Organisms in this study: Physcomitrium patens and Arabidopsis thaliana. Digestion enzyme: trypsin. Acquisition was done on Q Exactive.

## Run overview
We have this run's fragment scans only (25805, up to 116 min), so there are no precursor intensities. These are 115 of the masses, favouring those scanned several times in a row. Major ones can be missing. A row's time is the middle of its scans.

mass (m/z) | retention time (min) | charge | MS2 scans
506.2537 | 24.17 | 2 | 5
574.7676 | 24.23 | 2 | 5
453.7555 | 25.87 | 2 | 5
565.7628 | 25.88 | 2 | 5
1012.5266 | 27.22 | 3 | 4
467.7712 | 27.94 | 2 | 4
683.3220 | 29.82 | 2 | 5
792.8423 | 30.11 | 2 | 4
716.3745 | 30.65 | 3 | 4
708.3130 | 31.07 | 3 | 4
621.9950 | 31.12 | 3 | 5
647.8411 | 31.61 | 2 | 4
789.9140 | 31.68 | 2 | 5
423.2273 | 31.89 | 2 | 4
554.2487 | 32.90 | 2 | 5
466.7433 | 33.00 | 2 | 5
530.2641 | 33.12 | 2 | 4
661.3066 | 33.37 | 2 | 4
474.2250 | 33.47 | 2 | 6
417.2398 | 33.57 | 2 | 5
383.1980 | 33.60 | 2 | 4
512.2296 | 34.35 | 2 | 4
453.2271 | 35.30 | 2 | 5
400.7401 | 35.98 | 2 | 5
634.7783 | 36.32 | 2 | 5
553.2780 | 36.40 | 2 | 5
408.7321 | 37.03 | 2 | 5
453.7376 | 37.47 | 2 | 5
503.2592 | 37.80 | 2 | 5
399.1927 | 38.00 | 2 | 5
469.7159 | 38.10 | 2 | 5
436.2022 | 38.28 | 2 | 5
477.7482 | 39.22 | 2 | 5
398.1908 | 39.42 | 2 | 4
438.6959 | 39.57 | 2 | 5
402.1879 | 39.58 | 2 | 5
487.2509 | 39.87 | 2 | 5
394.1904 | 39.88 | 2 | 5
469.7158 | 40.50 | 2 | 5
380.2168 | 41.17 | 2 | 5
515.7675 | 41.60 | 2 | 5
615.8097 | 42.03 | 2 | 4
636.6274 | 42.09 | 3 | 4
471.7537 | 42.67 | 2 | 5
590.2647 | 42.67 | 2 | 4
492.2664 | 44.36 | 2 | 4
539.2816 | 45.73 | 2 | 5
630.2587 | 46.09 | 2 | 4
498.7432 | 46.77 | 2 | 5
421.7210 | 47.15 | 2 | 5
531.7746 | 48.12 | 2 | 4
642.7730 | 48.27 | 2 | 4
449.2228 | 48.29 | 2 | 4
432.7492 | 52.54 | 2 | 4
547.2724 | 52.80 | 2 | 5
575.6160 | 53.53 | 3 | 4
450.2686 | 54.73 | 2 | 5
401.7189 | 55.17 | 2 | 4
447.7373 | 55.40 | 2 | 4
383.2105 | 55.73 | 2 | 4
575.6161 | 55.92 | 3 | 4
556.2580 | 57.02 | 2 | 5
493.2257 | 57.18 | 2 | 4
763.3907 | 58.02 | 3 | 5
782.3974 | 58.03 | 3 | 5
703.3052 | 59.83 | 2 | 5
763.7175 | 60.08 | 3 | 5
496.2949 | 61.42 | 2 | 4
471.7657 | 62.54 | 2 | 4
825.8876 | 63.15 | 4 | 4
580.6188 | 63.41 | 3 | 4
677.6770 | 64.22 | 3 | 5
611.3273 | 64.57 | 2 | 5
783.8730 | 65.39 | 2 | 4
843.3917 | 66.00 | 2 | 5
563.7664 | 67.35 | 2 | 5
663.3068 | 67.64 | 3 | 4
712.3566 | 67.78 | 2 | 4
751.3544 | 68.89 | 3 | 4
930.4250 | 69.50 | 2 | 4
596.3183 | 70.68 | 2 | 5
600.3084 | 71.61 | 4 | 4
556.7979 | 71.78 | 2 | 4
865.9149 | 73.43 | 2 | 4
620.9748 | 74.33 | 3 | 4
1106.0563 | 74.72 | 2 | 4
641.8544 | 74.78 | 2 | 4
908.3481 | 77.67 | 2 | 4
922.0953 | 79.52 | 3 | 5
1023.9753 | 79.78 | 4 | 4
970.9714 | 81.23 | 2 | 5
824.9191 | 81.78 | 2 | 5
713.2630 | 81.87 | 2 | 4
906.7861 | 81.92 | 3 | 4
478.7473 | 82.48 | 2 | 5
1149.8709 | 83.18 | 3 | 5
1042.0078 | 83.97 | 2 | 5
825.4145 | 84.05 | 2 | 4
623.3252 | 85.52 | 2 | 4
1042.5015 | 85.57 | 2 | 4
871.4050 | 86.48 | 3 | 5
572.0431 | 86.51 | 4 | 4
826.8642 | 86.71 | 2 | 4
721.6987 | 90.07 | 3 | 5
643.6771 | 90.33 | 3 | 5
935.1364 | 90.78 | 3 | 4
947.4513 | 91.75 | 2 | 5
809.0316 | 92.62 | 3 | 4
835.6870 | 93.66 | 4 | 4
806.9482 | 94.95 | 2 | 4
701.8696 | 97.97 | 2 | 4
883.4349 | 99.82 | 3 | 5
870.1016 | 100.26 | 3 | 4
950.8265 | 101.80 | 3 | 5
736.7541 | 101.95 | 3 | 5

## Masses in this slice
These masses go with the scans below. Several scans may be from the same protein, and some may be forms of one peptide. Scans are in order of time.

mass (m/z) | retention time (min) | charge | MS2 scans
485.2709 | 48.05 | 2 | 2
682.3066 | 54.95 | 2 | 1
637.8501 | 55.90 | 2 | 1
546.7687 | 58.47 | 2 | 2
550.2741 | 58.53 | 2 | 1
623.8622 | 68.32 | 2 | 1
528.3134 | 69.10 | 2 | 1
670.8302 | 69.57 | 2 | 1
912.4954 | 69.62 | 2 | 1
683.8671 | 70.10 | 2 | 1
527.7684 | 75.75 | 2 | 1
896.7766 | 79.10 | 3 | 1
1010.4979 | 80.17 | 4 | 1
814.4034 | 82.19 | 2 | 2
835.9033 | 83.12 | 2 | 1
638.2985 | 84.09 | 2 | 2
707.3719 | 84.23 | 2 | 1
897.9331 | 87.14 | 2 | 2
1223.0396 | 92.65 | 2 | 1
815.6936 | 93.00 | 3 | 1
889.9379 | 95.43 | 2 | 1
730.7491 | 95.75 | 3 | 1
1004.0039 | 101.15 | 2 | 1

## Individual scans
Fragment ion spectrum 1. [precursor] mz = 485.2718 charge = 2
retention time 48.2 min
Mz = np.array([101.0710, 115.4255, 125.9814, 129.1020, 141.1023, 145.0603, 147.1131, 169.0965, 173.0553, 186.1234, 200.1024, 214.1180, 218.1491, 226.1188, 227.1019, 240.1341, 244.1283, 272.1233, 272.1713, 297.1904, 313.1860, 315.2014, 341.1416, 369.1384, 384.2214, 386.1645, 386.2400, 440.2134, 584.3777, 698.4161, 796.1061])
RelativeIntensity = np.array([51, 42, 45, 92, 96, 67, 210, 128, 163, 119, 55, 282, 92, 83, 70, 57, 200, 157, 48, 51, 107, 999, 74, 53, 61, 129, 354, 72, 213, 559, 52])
Explained peaks:
m/z 147.11: y1 +K
m/z 218.15: y2 +A
m/z 315.20: y3 +P
m/z 386.24: y4 +A
m/z 584.38: y6 +VV
m/z 698.42: y7 +N
m/z 173.06: b2 +DG
m/z 272.12: b3 +V
m/z 386.16: b4 +N
m/z 129.10: y1-H2O
m/z 297.19: y3-H2O
m/z 369.14: b4-NH3
m/z 145.06: a2
m/z 244.13: a3
m/z 141.10: internal AP-CO
m/z 169.10: internal AP
m/z 186.12: internal VN-CO
m/z 214.12: internal VN
m/z 240.13: internal APA
m/z 313.19: internal VNV
m/z 384.22: internal NVVA
Candidate peptides:
  DGVNVVAPAK (0.99)
From: Germin-like protein (PpGLP2, Q5KSC4)

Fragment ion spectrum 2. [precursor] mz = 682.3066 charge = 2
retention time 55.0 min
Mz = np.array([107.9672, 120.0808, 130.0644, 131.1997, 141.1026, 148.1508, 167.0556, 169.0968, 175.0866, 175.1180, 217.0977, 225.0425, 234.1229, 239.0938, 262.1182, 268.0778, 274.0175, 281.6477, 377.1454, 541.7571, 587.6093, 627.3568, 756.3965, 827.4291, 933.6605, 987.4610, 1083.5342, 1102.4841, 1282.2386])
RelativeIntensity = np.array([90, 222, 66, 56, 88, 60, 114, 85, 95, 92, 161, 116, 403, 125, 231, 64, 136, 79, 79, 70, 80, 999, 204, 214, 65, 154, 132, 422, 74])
Explained peaks:
m/z 175.12: y1 +R
m/z 627.36: y6
m/z 756.40: y7 +E
m/z 827.43: y8 +A
m/z 987.46: y9 +C(cam)
m/z 1102.48: y10 +D
m/z 262.12: b2 +NF
m/z 377.15: b3 +D
m/z 234.12: a2
m/z 120.08: imm(F)
Candidate peptides:
  NFDC(cam)AEPGALNR (0.99)
From: Peptidase S8/S53 domain-containing protein (LOC112278687, A0A2K1L075)

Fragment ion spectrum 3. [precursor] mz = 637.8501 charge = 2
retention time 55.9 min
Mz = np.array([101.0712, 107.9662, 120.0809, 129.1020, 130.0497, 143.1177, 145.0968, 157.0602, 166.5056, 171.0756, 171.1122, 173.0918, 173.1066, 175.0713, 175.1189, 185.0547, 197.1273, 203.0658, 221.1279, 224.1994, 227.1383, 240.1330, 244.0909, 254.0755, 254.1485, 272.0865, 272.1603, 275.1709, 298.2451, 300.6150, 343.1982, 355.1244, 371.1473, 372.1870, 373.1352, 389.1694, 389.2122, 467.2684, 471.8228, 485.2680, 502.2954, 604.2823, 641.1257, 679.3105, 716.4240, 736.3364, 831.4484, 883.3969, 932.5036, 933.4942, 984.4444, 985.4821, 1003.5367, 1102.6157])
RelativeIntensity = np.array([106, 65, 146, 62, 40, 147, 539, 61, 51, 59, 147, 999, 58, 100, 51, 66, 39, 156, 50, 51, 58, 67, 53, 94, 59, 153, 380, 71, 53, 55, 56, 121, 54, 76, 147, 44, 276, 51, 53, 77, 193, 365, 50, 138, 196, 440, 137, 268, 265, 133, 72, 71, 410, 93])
Explained peaks:
m/z 275.17: y2 +QK
m/z 389.21: y3 +N
m/z 502.30: y4 +L
m/z 716.42: y6 +TI
m/z 831.45: y7 +D
m/z 932.50: y8 +T
m/z 1003.54: y9 +A
m/z 1102.62: y10 +V
m/z 173.09: b2 +TA
m/z 272.16: b3 +V
m/z 343.20: b4 +A
m/z 129.10: y1-H2O
m/z 372.19: y3-NH3
m/z 485.27: y4-NH3
m/z 254.15: b3-H2O
m/z 145.10: a2
m/z 143.12: internal AV-CO
m/z 171.11: internal AV
m/z 101.07: imm(Q)
Candidate peptides:
  TAVATDTILNQK (0.99)
From: ATP synthase subunit alpha, chloroplastic (atpA, Q6YXK3)

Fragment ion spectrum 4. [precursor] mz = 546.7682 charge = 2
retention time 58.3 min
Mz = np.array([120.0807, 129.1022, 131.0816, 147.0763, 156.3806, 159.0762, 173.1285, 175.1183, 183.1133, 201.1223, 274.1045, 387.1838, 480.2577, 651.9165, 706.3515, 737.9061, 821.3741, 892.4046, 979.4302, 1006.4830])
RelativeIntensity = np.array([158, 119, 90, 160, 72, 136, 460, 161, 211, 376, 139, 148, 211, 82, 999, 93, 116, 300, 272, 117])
Explained peaks:
m/z 175.12: y1 +R
m/z 480.26: y4 +SFA
m/z 706.35: y6 +PE
m/z 821.37: y7 +D
m/z 892.40: y8 +A
m/z 979.43: y9 +S
m/z 201.12: b2 +LS
m/z 387.18: b4 +AD
m/z 183.11: b2-H2O
m/z 173.13: a2
m/z 131.08: internal SA-CO
m/z 159.08: internal SA
m/z 274.10: internal SAD
m/z 120.08: imm(F)
Candidate peptides:
  LSADPESFAR (0.99)
From: Chlorophyll a-b binding protein, chloroplastic (LOC112296073, A0A2K1IZ77)

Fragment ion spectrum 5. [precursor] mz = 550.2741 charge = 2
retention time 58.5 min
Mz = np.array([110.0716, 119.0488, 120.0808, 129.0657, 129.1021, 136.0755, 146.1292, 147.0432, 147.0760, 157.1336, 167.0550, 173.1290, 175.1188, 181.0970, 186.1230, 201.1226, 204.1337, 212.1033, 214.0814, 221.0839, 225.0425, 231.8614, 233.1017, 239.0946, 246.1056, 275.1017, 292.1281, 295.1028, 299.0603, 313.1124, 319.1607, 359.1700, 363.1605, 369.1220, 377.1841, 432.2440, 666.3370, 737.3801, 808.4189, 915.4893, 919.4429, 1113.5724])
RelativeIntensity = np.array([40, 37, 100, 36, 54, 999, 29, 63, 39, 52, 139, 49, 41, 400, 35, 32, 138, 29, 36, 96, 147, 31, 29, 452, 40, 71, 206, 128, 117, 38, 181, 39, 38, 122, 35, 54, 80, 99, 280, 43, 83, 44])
Explained peaks:
m/z 204.13: y2 +GK
m/z 319.16: y3 +D
m/z 432.24: y4 +I
m/z 666.34: y6 +SF
m/z 737.38: y7 +A
m/z 808.42: y8 +A
m/z 292.13: b2 +YQ
m/z 129.10: y1-H2O
m/z 186.12: y2-H2O
m/z 919.44: y9-NH3
m/z 275.10: b2-NH3
m/z 120.08: imm(F)
m/z 136.08: imm(Y)
Candidate peptides:
  YQAASFIDGK (0.95)
From: Pectinesterase (LOC112277671, A0A2K1IBJ9)

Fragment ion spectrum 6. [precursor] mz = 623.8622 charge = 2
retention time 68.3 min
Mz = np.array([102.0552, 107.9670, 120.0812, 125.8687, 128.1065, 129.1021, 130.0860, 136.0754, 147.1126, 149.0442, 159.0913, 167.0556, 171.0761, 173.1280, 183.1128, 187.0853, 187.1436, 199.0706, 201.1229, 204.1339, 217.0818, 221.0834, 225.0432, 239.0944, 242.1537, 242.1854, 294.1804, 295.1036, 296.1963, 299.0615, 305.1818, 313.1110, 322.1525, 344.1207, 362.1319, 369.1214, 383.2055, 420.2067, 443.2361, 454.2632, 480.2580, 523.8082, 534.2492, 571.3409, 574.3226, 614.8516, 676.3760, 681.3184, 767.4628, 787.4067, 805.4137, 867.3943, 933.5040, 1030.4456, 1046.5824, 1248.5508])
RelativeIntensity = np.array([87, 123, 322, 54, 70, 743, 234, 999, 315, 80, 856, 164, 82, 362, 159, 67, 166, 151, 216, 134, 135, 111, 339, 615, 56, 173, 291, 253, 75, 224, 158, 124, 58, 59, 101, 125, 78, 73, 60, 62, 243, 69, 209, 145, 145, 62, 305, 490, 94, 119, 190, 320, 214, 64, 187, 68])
Explained peaks:
m/z 147.11: y1 +K
m/z 294.18: y2 +F
m/z 480.26: y3 +W
m/z 676.38: y5 +PV
m/z 805.41: y6 +E
m/z 933.50: y7 +K
m/z 1046.58: y8 +L
m/z 523.81: y8^2
m/z 574.32: y9^2 +T
m/z 201.12: b2 +VT
m/z 571.34: b5 +LKE
m/z 767.46: b7 +PV
m/z 129.10: y1-H2O
m/z 130.09: y1-NH3
m/z 787.41: y6-H2O
m/z 183.11: b2-H2O
m/z 296.20: b3-H2O
m/z 173.13: a2
m/z 614.85: prec-H2O^2
m/z 242.19: internal LK
m/z 383.21: internal PVW
m/z 454.26: internal KEPV
m/z 102.06: imm(E)
m/z 120.08: imm(F)
m/z 159.09: imm(W)
Candidate peptides:
  VTLKEPVWFK (0.99)
From: Chlorophyll a-b binding protein, chloroplastic (LOC112296073, A0A2K1IZ77)

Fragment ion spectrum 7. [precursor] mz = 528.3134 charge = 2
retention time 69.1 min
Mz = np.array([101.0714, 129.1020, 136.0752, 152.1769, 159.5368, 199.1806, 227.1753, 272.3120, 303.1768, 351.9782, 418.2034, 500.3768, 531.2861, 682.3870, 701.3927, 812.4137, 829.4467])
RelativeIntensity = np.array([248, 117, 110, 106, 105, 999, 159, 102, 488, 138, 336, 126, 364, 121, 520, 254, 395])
Explained peaks:
m/z 303.18: y3 +AGR
m/z 418.20: y4 +D
m/z 531.29: y5 +L
m/z 701.39: y7 +GI
m/z 829.45: y8 +Q
m/z 227.18: b2 +LI
m/z 199.18: a2
m/z 101.07: imm(Q)
Candidate peptides:
  LIQGILDAGR (0.99)
From: glutamate-1-semialdehyde 2,1-aminomutase (LOC112293572, A0A2K1J8C1)

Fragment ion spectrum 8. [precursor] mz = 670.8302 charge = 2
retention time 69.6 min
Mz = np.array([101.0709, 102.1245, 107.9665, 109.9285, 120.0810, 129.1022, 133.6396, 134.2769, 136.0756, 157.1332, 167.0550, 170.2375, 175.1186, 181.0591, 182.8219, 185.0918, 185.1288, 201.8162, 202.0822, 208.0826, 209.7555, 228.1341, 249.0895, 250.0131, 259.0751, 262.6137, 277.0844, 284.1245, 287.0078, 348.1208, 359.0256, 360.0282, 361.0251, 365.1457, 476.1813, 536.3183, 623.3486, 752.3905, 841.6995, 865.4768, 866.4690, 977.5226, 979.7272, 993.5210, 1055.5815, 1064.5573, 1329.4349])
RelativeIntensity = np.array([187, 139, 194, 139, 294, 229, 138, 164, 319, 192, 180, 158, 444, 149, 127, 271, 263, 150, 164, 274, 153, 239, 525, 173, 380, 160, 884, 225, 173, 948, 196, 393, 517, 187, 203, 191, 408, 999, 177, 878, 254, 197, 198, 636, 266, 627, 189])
Explained peaks:
m/z 175.12: y1 +R
m/z 536.32: y4 +FTL
m/z 623.35: y5 +S
m/z 752.39: y6 +E
m/z 865.48: y7 +L
m/z 993.52: y8 +Q
m/z 1064.56: y9 +A
m/z 277.08: b2 +M(ox)E
m/z 348.12: b3 +A
m/z 476.18: b4 +Q
m/z 259.08: b2-H2O
m/z 284.12: b3-CH4SO
m/z 249.09: a2
m/z 101.07: imm(Q)
m/z 120.08: imm(F)
Candidate peptides:
  M(ox)EAQLESFTLR (0.99)
From: Leucine-rich repeat-containing N-terminal plant-type domain-containing protein (LOC112291760, A0A2K1JHP6)

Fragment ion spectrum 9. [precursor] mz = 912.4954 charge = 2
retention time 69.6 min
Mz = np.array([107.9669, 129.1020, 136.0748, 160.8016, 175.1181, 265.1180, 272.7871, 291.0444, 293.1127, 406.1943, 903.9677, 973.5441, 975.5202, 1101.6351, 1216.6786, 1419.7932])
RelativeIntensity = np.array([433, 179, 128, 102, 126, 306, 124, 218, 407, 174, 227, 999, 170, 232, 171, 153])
Explained peaks:
m/z 175.12: y1 +R
m/z 973.54: y8
m/z 1101.64: y9 +K
m/z 293.11: b2 +EY
m/z 406.19: b3 +L
m/z 265.12: a2
m/z 136.07: imm(Y)
Candidate peptides:
  EYLTTNKPQFAEIIR with an M+1 precursor (0.80)
  EYLTTN(deam)KPQFAEIIR (0.05)
From: ATP synthase subunit alpha, chloroplastic (atpA, Q6YXK3)

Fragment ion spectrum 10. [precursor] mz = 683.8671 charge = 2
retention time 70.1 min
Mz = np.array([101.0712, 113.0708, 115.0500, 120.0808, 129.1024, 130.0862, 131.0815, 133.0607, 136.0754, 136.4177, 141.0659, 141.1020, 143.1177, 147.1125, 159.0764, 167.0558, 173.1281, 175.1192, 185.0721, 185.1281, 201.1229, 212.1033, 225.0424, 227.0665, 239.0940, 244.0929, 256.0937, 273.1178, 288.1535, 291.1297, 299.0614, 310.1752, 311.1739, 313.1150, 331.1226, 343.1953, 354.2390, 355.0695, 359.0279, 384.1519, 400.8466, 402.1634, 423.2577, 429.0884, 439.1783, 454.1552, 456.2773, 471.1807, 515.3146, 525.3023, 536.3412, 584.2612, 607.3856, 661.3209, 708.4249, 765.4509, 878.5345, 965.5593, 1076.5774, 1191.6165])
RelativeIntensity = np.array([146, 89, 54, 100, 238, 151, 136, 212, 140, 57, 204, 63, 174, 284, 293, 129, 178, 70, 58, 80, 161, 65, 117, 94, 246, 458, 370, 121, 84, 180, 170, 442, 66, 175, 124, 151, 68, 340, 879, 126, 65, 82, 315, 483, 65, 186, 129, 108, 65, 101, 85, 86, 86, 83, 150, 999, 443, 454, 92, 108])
Explained peaks:
m/z 147.11: y1 +K
m/z 310.18: y2 +Y
m/z 423.26: y3 +L
m/z 536.34: y4 +L
m/z 607.39: y5 +A
m/z 708.42: y6 +T
m/z 765.45: y7 +G
m/z 878.53: y8 +I
m/z 965.56: y9 +S
m/z 159.08: b2 +GT
m/z 402.16: b4 +DQ
m/z 129.10: y1-H2O
m/z 130.09: y1-NH3
m/z 1076.58: y10-NH3
m/z 1191.62: y11-NH3
m/z 141.07: b2-H2O
m/z 256.09: b3-H2O
m/z 384.15: b4-H2O
m/z 471.18: b5-H2O
m/z 584.26: b6-H2O
m/z 131.08: a2
m/z 173.13: internal SI-CO
m/z 185.13: internal AL
m/z 201.12: internal SI
m/z 244.09: internal DQ
m/z 313.12: internal DQS-H2O
m/z 331.12: internal DQS
m/z 343.20: internal IGTA
m/z 101.07: imm(Q)
m/z 136.08: imm(Y)
Candidate peptides:
  GTDQSIGTALLYK (0.99)
From: Beta-fructofuranosidase (LOC112283601, A0A2K1KFF0)

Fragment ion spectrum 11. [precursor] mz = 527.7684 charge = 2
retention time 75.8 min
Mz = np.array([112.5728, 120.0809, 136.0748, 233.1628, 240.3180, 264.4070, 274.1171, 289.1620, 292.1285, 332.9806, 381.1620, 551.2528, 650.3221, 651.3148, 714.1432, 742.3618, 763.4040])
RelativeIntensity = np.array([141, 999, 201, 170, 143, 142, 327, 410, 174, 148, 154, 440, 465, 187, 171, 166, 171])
Explained peaks:
m/z 289.16: y2 +NR
m/z 551.25: y4 +FD
m/z 650.32: y5 +V
m/z 763.40: y6 +L
m/z 292.13: b3 +GSF
m/z 274.12: b3-H2O
m/z 120.08: imm(F)
Candidate peptides:
  GSFLVFDNR (0.99)
From: Dirigent protein (LOC112283835, A0A2K1KEM1)

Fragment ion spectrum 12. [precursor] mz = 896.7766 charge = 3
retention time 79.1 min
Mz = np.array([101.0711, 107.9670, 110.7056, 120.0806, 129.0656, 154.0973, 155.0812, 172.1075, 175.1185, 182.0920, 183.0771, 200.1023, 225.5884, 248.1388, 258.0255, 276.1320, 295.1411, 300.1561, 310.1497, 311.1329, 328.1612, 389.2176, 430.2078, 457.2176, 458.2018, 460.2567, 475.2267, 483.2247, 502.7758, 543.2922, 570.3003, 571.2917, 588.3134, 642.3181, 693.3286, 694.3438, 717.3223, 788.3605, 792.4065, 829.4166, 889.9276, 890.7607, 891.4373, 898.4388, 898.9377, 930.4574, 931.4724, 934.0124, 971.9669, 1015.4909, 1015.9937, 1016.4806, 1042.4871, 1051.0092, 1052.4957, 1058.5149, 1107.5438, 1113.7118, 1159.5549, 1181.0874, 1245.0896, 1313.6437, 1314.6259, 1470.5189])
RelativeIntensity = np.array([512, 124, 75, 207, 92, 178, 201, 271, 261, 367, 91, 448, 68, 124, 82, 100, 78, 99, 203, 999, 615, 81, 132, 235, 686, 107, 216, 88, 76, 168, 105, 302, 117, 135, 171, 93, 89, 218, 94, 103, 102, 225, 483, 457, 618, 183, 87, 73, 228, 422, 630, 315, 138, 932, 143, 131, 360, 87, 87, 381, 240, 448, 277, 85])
Explained peaks:
m/z 175.12: y1 +R
m/z 570.30: y4 +TFF
m/z 829.42: y7 +TAS
m/z 930.46: y8 +T
m/z 1058.51: y9 +Q
m/z 1159.55: y10 +T
m/z 1313.64: y12 +PG
m/z 898.44: y16^2
m/z 971.97: y17^2 +F
m/z 1015.49: y18^2 +S
m/z 1051.01: y19^2 +A
m/z 1107.54: y20^2 +I
m/z 1181.09: y21^2 +F
m/z 1245.09: y22^2 +Q
m/z 200.10: b2 +QA
m/z 328.16: b3 +Q
m/z 475.23: b4 +F
m/z 588.31: b5 +I
m/z 1016.48: b19^2
m/z 889.93: y16-NH3^2
m/z 1042.49: y19-NH3^2
m/z 182.09: b2-H2O
m/z 183.08: b2-NH3
m/z 310.15: b3-H2O
m/z 311.13: b3-NH3
m/z 457.22: b4-H2O
m/z 458.20: b4-NH3
m/z 571.29: b5-NH3
m/z 642.32: b6-NH3
m/z 101.07: a1
m/z 172.11: a2
m/z 890.76: prec-H2O^3
m/z 155.08: internal PG
m/z 248.14: internal QF-CO
m/z 276.13: internal QF
m/z 295.14: internal FF
m/z 389.22: internal QFI
m/z 460.26: internal AQFI
m/z 483.22: internal STFF
m/z 120.08: imm(F)
m/z 898.94: y16^2 isotope
m/z 1015.99: y18^2 isotope
Candidate peptides:
  QAQFIASFPNRDPGTQTTASTFFR (0.99)
From: Germin-like protein (LOC112277666, A0A2K1IBF5)

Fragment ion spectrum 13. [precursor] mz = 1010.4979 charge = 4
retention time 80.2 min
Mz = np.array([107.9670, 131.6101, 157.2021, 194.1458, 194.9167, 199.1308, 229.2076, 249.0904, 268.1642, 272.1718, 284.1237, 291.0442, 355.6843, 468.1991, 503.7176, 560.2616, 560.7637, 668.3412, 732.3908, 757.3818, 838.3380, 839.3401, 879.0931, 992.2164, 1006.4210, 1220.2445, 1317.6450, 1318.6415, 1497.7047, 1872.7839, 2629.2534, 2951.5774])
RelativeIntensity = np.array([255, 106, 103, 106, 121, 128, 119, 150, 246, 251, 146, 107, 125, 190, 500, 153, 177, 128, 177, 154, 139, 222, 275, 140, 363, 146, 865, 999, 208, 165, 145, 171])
Explained peaks:
m/z 272.17: y2 +PR
m/z 757.38: y6
m/z 1497.70: y13
m/z 1317.65: y25^2
m/z 249.09: b2 +TM(ox)
m/z 838.34: b7
m/z 1006.42: b9 +PA
m/z 268.16: internal LPG
m/z 284.12: internal PGE
m/z 839.34: b7 isotope
Candidate peptides:
  TM(ox)FVNDNPALATLPGEGAAQNLVTVGPC(cam)AINQPHNHPR with an M+1 precursor (0.60)
From: Germin-like protein (LOC112277666, A0A2K1IBF5), if the peptide is right

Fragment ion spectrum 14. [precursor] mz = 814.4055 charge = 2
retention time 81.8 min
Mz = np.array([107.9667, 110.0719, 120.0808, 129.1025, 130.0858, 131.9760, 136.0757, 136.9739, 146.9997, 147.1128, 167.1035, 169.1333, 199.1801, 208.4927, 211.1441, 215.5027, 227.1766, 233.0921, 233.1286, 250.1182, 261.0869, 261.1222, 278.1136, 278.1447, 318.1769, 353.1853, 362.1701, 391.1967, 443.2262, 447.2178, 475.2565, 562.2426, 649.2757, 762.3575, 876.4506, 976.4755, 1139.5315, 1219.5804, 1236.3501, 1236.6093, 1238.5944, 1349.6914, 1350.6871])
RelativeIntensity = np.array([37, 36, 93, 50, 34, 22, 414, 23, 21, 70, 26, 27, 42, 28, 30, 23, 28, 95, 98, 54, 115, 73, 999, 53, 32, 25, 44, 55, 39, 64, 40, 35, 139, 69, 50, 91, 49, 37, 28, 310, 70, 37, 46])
Explained peaks:
m/z 147.11: y1 +K
m/z 318.18: y3 +GN
m/z 447.22: y4 +E
m/z 562.24: y5 +D
m/z 649.28: y6 +S
m/z 762.36: y7 +L
m/z 1236.61: y11
m/z 1349.69: y12 +L
m/z 278.11: b2 +YN
m/z 391.20: b3 +L
m/z 129.10: y1-H2O
m/z 130.09: y1-NH3
m/z 1219.58: y11-NH3
m/z 261.09: b2-NH3
m/z 250.12: a2
m/z 199.18: internal LL-CO
m/z 211.14: internal LP
m/z 227.18: internal LL
m/z 233.13: internal PY-CO
m/z 261.12: internal PY
m/z 362.17: internal PYT
m/z 475.26: internal LPYT
m/z 136.08: imm(Y)
m/z 1350.69: y12 isotope
Candidate peptides:
  YNLPYTLLSDEGNK with an M+1 precursor (0.99)
From: thioredoxin-dependent peroxiredoxin (LOC112277170, A0A2K1IDG0)

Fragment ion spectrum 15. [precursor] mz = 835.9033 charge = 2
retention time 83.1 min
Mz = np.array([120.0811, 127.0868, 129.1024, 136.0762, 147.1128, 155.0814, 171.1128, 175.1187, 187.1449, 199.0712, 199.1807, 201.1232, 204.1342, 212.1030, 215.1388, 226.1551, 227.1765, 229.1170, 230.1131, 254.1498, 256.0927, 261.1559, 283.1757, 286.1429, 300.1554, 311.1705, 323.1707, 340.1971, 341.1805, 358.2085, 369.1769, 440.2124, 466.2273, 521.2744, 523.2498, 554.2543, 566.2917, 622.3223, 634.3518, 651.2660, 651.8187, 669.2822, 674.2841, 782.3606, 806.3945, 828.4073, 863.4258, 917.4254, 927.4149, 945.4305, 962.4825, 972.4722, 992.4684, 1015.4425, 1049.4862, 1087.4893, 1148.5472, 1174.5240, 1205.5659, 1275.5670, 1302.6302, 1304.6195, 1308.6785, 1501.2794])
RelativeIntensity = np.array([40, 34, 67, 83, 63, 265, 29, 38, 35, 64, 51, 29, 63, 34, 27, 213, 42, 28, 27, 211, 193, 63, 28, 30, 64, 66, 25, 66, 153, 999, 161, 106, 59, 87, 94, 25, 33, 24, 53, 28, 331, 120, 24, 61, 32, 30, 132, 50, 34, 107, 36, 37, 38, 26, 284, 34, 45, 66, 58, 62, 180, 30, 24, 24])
Explained peaks:
m/z 147.11: y1 +K
m/z 204.13: y2 +G
m/z 261.16: y3 +G
m/z 358.21: y4 +P
m/z 521.27: y5 +Y
m/z 634.35: y6 +L
m/z 863.43: y9 +GGD
m/z 992.47: y10 +E
m/z 1049.49: y11 +G
m/z 1148.55: y12 +V
m/z 1302.63: y14 +PG
m/z 651.82: y14^2
m/z 199.07: b2 +TN(-nh3)
m/z 256.09: b3 +G
m/z 369.18: b4 +L
m/z 466.23: b5 +P
m/z 523.25: b6 +G
m/z 622.32: b7 +V
m/z 129.10: y1-H2O
m/z 340.20: y4-H2O
m/z 341.18: y4-NH3
m/z 127.09: internal PG-CO
m/z 155.08: internal PG
m/z 171.11: internal GL
m/z 201.12: internal DL-CO
m/z 212.10: internal PGG
m/z 229.12: internal DL
m/z 254.15: internal PGV
m/z 311.17: internal PGVG
m/z 440.21: internal PGVGE
m/z 136.08: imm(Y)
Candidate peptides:
  TN(-nh3)GLPGVGEGGDLYPGGK (0.75)
From: Chlorophyll a-b binding protein, chloroplastic (LOC112296073, A0A2K1IZ77), if the peptide is right

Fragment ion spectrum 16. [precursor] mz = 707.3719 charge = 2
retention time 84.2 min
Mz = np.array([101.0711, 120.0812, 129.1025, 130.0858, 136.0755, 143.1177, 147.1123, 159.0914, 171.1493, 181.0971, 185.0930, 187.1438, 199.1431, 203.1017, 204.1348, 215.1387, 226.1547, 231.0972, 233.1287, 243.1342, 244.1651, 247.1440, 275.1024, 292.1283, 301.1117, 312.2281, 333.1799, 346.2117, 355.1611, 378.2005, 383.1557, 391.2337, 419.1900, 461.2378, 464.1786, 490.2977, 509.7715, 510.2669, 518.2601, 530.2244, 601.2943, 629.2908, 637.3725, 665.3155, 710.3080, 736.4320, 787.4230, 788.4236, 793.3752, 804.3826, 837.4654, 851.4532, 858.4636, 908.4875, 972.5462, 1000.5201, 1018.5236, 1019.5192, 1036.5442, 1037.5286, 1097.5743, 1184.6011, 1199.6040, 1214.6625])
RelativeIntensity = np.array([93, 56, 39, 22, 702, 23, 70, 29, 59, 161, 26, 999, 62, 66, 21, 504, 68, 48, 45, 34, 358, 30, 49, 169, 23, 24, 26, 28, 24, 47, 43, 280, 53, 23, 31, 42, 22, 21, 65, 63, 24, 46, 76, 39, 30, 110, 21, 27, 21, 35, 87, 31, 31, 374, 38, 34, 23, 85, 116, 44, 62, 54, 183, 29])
Explained peaks:
m/z 147.11: y1 +K
m/z 244.17: y2 +P
m/z 391.23: y3 +F
m/z 490.30: y4 +V
m/z 637.37: y5 +F
m/z 736.43: y6 +V
m/z 851.45: y7 +D
m/z 908.49: y8 +G
m/z 1036.54: y9 +Q
m/z 1199.60: y10 +Y
m/z 215.14: b2 +TL
m/z 378.20: b3 +Y
m/z 129.10: y1-H2O
m/z 130.09: y1-NH3
m/z 226.15: y2-H2O
m/z 1018.52: y9-H2O
m/z 1019.52: y9-NH3
m/z 509.77: y9-H2O^2
m/z 510.27: y9-NH3^2
m/z 187.14: a2
m/z 247.14: internal VF
m/z 292.13: internal YQ
m/z 301.11: internal QGD
m/z 346.21: internal VFV
m/z 419.19: internal GDVF
m/z 461.24: internal DVFV
m/z 464.18: internal YQGD
m/z 101.07: imm(Q)
m/z 120.08: imm(F)
m/z 136.08: imm(Y)
Candidate peptides:
  TLYQGDVFVFPK (0.99)
From: Germin-like protein (PpGLP2, Q5KSC4)

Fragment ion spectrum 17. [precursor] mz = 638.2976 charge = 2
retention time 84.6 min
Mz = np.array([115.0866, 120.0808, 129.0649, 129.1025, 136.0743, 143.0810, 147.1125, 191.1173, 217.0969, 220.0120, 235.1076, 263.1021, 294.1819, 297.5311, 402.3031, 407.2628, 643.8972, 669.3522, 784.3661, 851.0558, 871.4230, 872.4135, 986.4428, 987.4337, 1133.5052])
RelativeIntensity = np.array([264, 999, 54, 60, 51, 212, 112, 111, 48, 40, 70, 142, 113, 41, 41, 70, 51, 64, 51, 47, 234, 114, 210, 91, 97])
Explained peaks:
m/z 147.11: y1 +K
m/z 294.18: y2 +F
m/z 407.26: y3 +I
m/z 669.35: y5 +DF
m/z 871.42: y7 +SN(deam)
m/z 986.44: y8 +D
m/z 1133.51: y9 +F
m/z 143.08: b2 +AA
m/z 129.10: y1-H2O
m/z 115.09: a2
m/z 235.11: internal FD-CO
m/z 263.10: internal FD
m/z 120.08: imm(F)
Candidate peptides:
  AAFDSN(deam)DFIFK (0.95)
From: Germin-like protein (LOC112277666, A0A2K1IBF5)

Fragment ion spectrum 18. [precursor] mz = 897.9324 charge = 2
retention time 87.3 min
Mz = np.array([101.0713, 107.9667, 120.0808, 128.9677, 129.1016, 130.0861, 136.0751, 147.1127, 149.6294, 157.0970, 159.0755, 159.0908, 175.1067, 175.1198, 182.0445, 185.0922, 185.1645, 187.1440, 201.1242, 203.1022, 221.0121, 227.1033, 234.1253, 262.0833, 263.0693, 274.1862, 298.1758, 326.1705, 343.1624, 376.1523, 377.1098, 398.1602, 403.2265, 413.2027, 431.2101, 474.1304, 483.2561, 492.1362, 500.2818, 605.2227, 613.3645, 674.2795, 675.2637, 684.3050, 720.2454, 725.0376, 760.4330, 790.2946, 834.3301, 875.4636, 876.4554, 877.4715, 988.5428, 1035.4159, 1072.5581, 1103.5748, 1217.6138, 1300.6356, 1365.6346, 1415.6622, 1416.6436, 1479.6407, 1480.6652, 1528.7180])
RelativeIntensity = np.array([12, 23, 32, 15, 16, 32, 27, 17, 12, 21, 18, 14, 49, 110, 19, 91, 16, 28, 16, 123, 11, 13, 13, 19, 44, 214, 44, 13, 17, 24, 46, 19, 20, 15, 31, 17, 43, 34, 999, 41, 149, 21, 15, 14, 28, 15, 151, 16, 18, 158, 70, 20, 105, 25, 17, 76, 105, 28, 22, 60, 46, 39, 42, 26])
Explained peaks:
m/z 175.12: y1 +R
m/z 274.19: y2 +V
m/z 403.23: y3 +E
m/z 500.28: y4 +P
m/z 613.36: y5 +I
m/z 760.43: y6 +F
m/z 875.46: y7 +D
m/z 988.54: y8 +L
m/z 1103.57: y9 +D
m/z 1217.61: y10 +N
m/z 203.10: b2 +TT
m/z 431.21: b4 +LD
m/z 483.26: y4-NH3
m/z 185.09: b2-H2O
m/z 298.18: b3-H2O
m/z 413.20: b4-H2O
m/z 674.28: b6-H2O
m/z 675.26: b6-NH3
m/z 790.29: b7-NH3
m/z 175.11: a2
m/z 227.10: internal PE
m/z 262.08: internal M(ox)N
m/z 263.07: internal DM(ox)
m/z 326.17: internal PEV
m/z 343.16: internal NDL
m/z 376.15: internal LDM(ox)
m/z 377.11: internal DM(ox)N
m/z 492.14: internal DM(ox)ND
m/z 120.08: imm(F)
Candidate peptides:
  TTLDM(ox)NDLDFIPEVR (0.99)
From: Germin-like protein (LOC112277666, A0A2K1IBF5)

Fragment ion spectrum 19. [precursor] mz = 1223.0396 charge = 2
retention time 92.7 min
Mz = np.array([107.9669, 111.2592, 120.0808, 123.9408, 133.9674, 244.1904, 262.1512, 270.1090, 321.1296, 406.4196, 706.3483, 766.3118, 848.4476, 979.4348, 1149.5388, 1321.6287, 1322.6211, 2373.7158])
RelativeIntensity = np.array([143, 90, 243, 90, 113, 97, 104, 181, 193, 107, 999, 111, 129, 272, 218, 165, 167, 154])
Explained peaks:
m/z 706.35: y6
m/z 979.43: y9 +SAD
m/z 1149.54: y11 +GL
m/z 1321.63: y13 +TA
m/z 766.31: b7
m/z 270.11: internal PGD
m/z 120.08: imm(F)
m/z 1322.62: y13 isotope
Candidate peptides:
  GEFPGDYGWDTAGLSADPESFAR (0.60)
From: Chlorophyll a-b binding protein, chloroplastic (LOC112296073, A0A2K1IZ77), if the peptide is right

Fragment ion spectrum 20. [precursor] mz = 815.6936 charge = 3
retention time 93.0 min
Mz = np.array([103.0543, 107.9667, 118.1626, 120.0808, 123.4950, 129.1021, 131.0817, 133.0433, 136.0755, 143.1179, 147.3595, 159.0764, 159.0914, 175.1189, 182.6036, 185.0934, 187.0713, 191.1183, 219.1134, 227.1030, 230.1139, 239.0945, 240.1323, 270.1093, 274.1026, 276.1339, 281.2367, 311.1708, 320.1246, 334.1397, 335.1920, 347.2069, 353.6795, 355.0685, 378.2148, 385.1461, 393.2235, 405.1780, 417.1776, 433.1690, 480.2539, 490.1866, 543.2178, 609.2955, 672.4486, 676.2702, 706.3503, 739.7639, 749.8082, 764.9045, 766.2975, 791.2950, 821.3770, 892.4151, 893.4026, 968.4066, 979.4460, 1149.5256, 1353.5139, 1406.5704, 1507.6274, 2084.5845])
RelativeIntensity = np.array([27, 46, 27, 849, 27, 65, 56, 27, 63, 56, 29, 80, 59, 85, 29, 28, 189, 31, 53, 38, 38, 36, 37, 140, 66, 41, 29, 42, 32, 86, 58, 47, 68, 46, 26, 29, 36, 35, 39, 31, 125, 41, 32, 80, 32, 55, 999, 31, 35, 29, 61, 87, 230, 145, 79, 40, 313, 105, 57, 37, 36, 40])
Against scan 4, the neutral mass is about 1352.54 Da heavier. The peaks in common include that scan's y1, y4, y6, y7, y8 and y9.
Explained peaks:
m/z 175.12: y1 +R
m/z 393.22: y3 +FA
m/z 480.25: y4 +S
m/z 609.30: y5 +E
m/z 706.35: y6 +P
m/z 353.68: y6^2
m/z 821.38: y7 +D
m/z 892.42: y8 +A
m/z 979.45: y9 +S
m/z 187.07: b2 +GE
m/z 334.14: b3 +F
m/z 766.30: b7
m/z 159.08: a2
m/z 191.12: internal FA-CO
m/z 219.11: internal FA
m/z 227.10: internal PE
m/z 230.11: internal TAG
m/z 270.11: internal PGD
m/z 274.10: internal SAD
m/z 417.18: internal FPGD
m/z 433.17: internal PGDY
m/z 676.27: internal PGDYGW
m/z 120.08: imm(F)
m/z 136.08: imm(Y)
m/z 159.09: imm(W)
Candidate peptides:
  GEFPGDYGWDTAGLSADPESFAR (0.99)
From: Chlorophyll a-b binding protein, chloroplastic (LOC112296073, A0A2K1IZ77)

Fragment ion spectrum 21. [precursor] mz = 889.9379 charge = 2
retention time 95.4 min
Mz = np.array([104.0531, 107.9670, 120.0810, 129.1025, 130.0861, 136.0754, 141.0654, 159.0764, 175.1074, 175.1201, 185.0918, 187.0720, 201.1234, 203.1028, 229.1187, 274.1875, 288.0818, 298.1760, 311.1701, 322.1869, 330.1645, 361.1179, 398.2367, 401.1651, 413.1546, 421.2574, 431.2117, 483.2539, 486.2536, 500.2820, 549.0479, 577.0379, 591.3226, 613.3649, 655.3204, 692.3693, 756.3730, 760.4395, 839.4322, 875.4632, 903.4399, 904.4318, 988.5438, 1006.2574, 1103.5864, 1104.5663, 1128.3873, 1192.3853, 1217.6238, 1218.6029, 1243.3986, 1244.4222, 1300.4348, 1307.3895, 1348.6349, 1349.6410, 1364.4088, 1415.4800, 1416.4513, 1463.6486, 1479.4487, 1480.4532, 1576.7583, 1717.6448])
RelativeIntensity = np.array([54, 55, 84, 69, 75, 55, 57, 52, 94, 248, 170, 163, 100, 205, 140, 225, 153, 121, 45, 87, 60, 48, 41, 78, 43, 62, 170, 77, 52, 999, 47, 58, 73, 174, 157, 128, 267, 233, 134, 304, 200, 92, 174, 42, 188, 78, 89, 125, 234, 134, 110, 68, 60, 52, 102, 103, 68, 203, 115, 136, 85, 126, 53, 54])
Against scan 18, this peptide measures about 15.99 Da lighter. The peaks in common include scan 18's y2, y4, y5, y6, y7, y8, y9 and y10.
Explained peaks:
m/z 175.12: y1 +R
m/z 274.19: y2 +V
m/z 500.28: y4 +PE
m/z 613.36: y5 +I
m/z 760.44: y6 +F
m/z 875.46: y7 +D
m/z 988.54: y8 +L
m/z 1103.59: y9 +D
m/z 1217.62: y10 +N
m/z 1348.63: y11 +M
m/z 1576.76: y13 +LD
m/z 203.10: b2 +TT
m/z 431.21: b4 +LD
m/z 483.25: y4-NH3
m/z 185.09: b2-H2O
m/z 298.18: b3-H2O
m/z 175.11: a2
m/z 201.12: internal LD-CO
m/z 229.12: internal LD
m/z 330.16: internal TLD
m/z 361.12: internal DMN
m/z 104.05: imm(M)
m/z 120.08: imm(F)
m/z 1349.64: y11 isotope
Candidate peptides:
  TTLDMNDLDFIPEVR (0.99)
From: Germin-like protein (LOC112277666, A0A2K1IBF5)

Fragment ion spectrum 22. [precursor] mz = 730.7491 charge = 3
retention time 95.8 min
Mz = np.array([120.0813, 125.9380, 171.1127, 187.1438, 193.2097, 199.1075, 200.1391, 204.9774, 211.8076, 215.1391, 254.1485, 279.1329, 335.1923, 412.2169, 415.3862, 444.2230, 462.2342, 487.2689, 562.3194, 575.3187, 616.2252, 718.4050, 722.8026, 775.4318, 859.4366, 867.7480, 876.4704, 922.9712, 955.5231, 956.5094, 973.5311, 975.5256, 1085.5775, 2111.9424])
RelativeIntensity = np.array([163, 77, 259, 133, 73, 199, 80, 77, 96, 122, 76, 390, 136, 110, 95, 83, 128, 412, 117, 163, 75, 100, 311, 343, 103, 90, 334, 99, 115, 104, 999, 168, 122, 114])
Explained peaks:
m/z 335.19: y3 +TSK
m/z 562.32: y5 +QV
m/z 718.41: y7 +GV
m/z 973.53: y10 +PTG
m/z 487.27: y10^2
m/z 215.14: b2 +IT
m/z 575.32: b6
m/z 775.43: b8 +LS
m/z 955.52: y10-H2O
m/z 956.51: y10-NH3
m/z 254.15: b3-H2O
m/z 187.14: a2
m/z 171.11: internal IG
m/z 199.11: internal PT
m/z 412.22: internal PTGGV
m/z 120.08: imm(F)
Candidate peptides:
  ITGFGVLSTIGGLPTGGVQVTSK with an M+1 precursor (0.90)
From: Dirigent protein (LOC112283835, A0A2K1KEM1)

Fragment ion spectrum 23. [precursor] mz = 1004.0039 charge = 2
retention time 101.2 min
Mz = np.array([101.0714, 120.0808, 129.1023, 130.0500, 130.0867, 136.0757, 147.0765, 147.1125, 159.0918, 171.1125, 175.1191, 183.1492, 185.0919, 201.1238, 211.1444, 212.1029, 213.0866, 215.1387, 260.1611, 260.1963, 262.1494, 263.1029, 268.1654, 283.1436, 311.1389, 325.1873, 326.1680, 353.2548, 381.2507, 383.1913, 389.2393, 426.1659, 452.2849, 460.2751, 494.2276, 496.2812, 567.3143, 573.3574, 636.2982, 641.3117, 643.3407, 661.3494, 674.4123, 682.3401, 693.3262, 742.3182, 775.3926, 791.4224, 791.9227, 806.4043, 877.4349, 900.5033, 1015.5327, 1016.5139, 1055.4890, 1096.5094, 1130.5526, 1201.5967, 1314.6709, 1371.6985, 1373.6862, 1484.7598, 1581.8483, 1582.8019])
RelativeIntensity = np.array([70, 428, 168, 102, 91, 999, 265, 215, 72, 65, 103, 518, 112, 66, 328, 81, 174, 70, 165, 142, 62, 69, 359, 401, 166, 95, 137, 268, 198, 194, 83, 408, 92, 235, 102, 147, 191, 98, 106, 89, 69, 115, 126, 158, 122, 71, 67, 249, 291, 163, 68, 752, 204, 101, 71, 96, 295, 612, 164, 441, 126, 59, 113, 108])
Explained peaks:
m/z 147.11: y1 +K
m/z 260.20: y2 +L
m/z 389.24: y3 +E
m/z 460.28: y4 +A
m/z 573.36: y5 +L
m/z 674.41: y6 +T
m/z 900.50: y8 +PE
m/z 1015.53: y9 +D
m/z 1130.55: y10 +D
m/z 1201.60: y11 +A
m/z 1314.67: y12 +L
m/z 1371.70: y13 +G
m/z 1484.76: y14 +L
m/z 1581.85: y15 +P
m/z 791.42: y15^2
m/z 311.14: b2 +YF
m/z 426.17: b3 +D
m/z 636.30: b5 +PL
m/z 693.33: b6 +G
m/z 806.40: b7 +L
m/z 877.43: b8 +A
m/z 129.10: y1-H2O
m/z 130.09: y1-NH3
m/z 283.14: a2
m/z 171.11: internal LG
m/z 183.15: internal PL-CO
m/z 185.09: internal DP-CO
m/z 211.14: internal PL
m/z 213.09: internal DP
m/z 215.14: internal TL
m/z 263.10: internal FD
m/z 268.17: internal PLG
m/z 326.17: internal DPL
m/z 381.25: internal PLGL
m/z 383.19: internal DPLG
m/z 452.28: internal PLGLA
m/z 567.31: internal PLGLAD
m/z 641.31: internal PETLAE
m/z 120.08: imm(F)
m/z 136.08: imm(Y)
m/z 791.92: y15^2 isotope
Candidate peptides:
  YFDPLGLADDPETLAELK (0.99)
From: Chlorophyll a-b binding protein, chloroplastic (LOC112296073, A0A2K1IZ77)

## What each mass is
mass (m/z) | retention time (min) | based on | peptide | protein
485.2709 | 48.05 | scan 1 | DGVNVVAPAK | PpGLP2
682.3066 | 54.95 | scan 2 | NFDC(cam)AEPGALNR | Peptidase S8/S53 domain-containing protein (A0A2K1L075)
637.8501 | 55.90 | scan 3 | TAVATDTILNQK | atpA
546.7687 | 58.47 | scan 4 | LSADPESFAR | Chlorophyll a-b binding protein, chloroplastic (A0A2K1IZ77)
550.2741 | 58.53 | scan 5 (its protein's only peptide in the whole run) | YQAASFIDGK | Pectinesterase (A0A2K1IBJ9) (rests on one peptide)
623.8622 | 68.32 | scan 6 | VTLKEPVWFK | Chlorophyll a-b binding protein, chloroplastic (A0A2K1IZ77)
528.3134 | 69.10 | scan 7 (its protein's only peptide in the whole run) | LIQGILDAGR | glutamate-1-semialdehyde 2,1-aminomutase (A0A2K1J8C1) (rests on one peptide)
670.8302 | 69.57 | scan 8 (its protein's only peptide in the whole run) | M(ox)EAQLESFTLR | Leucine-rich repeat-containing N-terminal plant-type domain-containing protein (A0A2K1JHP6) (rests on one peptide)
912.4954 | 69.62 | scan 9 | EYLTTNKPQFAEIIR with an M+1 precursor (uncertain) | atpA
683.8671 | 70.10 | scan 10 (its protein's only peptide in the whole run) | GTDQSIGTALLYK | Beta-fructofuranosidase (A0A2K1KFF0) (rests on one peptide)
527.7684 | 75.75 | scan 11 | GSFLVFDNR | Dirigent protein (A0A2K1KEM1)
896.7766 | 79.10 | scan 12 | QAQFIASFPNRDPGTQTTASTFFR | Germin-like protein (A0A2K1IBF5)
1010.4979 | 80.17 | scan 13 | TM(ox)FVNDNPALATLPGEGAAQNLVTVGPC(cam)AINQPHNHPR with an M+1 precursor (uncertain) | Germin-like protein (A0A2K1IBF5), if the peptide is right
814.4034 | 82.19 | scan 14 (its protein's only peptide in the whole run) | YNLPYTLLSDEGNK with an M+1 precursor | thioredoxin-dependent peroxiredoxin (A0A2K1IDG0) (rests on one peptide)
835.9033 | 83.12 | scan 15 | TN(-nh3)GLPGVGEGGDLYPGGK (uncertain) | Chlorophyll a-b binding protein, chloroplastic (A0A2K1IZ77), if the peptide is right
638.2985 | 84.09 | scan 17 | AAFDSN(deam)DFIFK | Germin-like protein (A0A2K1IBF5)
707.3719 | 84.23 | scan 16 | TLYQGDVFVFPK | PpGLP2
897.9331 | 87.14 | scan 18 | TTLDM(ox)NDLDFIPEVR | Germin-like protein (A0A2K1IBF5)
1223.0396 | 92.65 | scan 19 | GEFPGDYGWDTAGLSADPESFAR (uncertain) | Chlorophyll a-b binding protein, chloroplastic (A0A2K1IZ77), if the peptide is right
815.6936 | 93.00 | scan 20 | GEFPGDYGWDTAGLSADPESFAR | Chlorophyll a-b binding protein, chloroplastic (A0A2K1IZ77)
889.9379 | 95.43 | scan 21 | TTLDMNDLDFIPEVR | Germin-like protein (A0A2K1IBF5)
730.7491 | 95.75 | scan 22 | ITGFGVLSTIGGLPTGGVQVTSK with an M+1 precursor | Dirigent protein (A0A2K1KEM1)
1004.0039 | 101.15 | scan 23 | YFDPLGLADDPETLAELK | Chlorophyll a-b binding protein, chloroplastic (A0A2K1IZ77)

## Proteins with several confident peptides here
- Scans 1 and 16: 2 peptides of Germin-like protein (PpGLP2, Q5KSC4). These scans cover residues 54-63 and 129-140 of its 204 residues.
- Scans 3 and 9: 2 peptides of ATP synthase subunit alpha, chloroplastic (atpA, Q6YXK3). These scans cover residues 177-188 and 463-477 of its 507 residues.
- Scans 4, 6, 20 and 23: 4 peptides of Chlorophyll a-b binding protein, chloroplastic (LOC112296073, A0A2K1IZ77). These scans cover residues 112-134, 165-174 and 236-253 of its 308 residues. Scans 15 and 19 may belong here too.
- Scans 11 and 22: 2 peptides of Dirigent protein (LOC112283835, A0A2K1KEM1). These scans cover residues 64-72 and 87-109 of its 179 residues.
- Scans 12, 17, 18 and 21: 3 peptides of Germin-like protein (LOC112277666, A0A2K1IBF5). These scans cover residues 24-38, 41-51 and 156-179 of its 223 residues. Scan 13 may belong here too.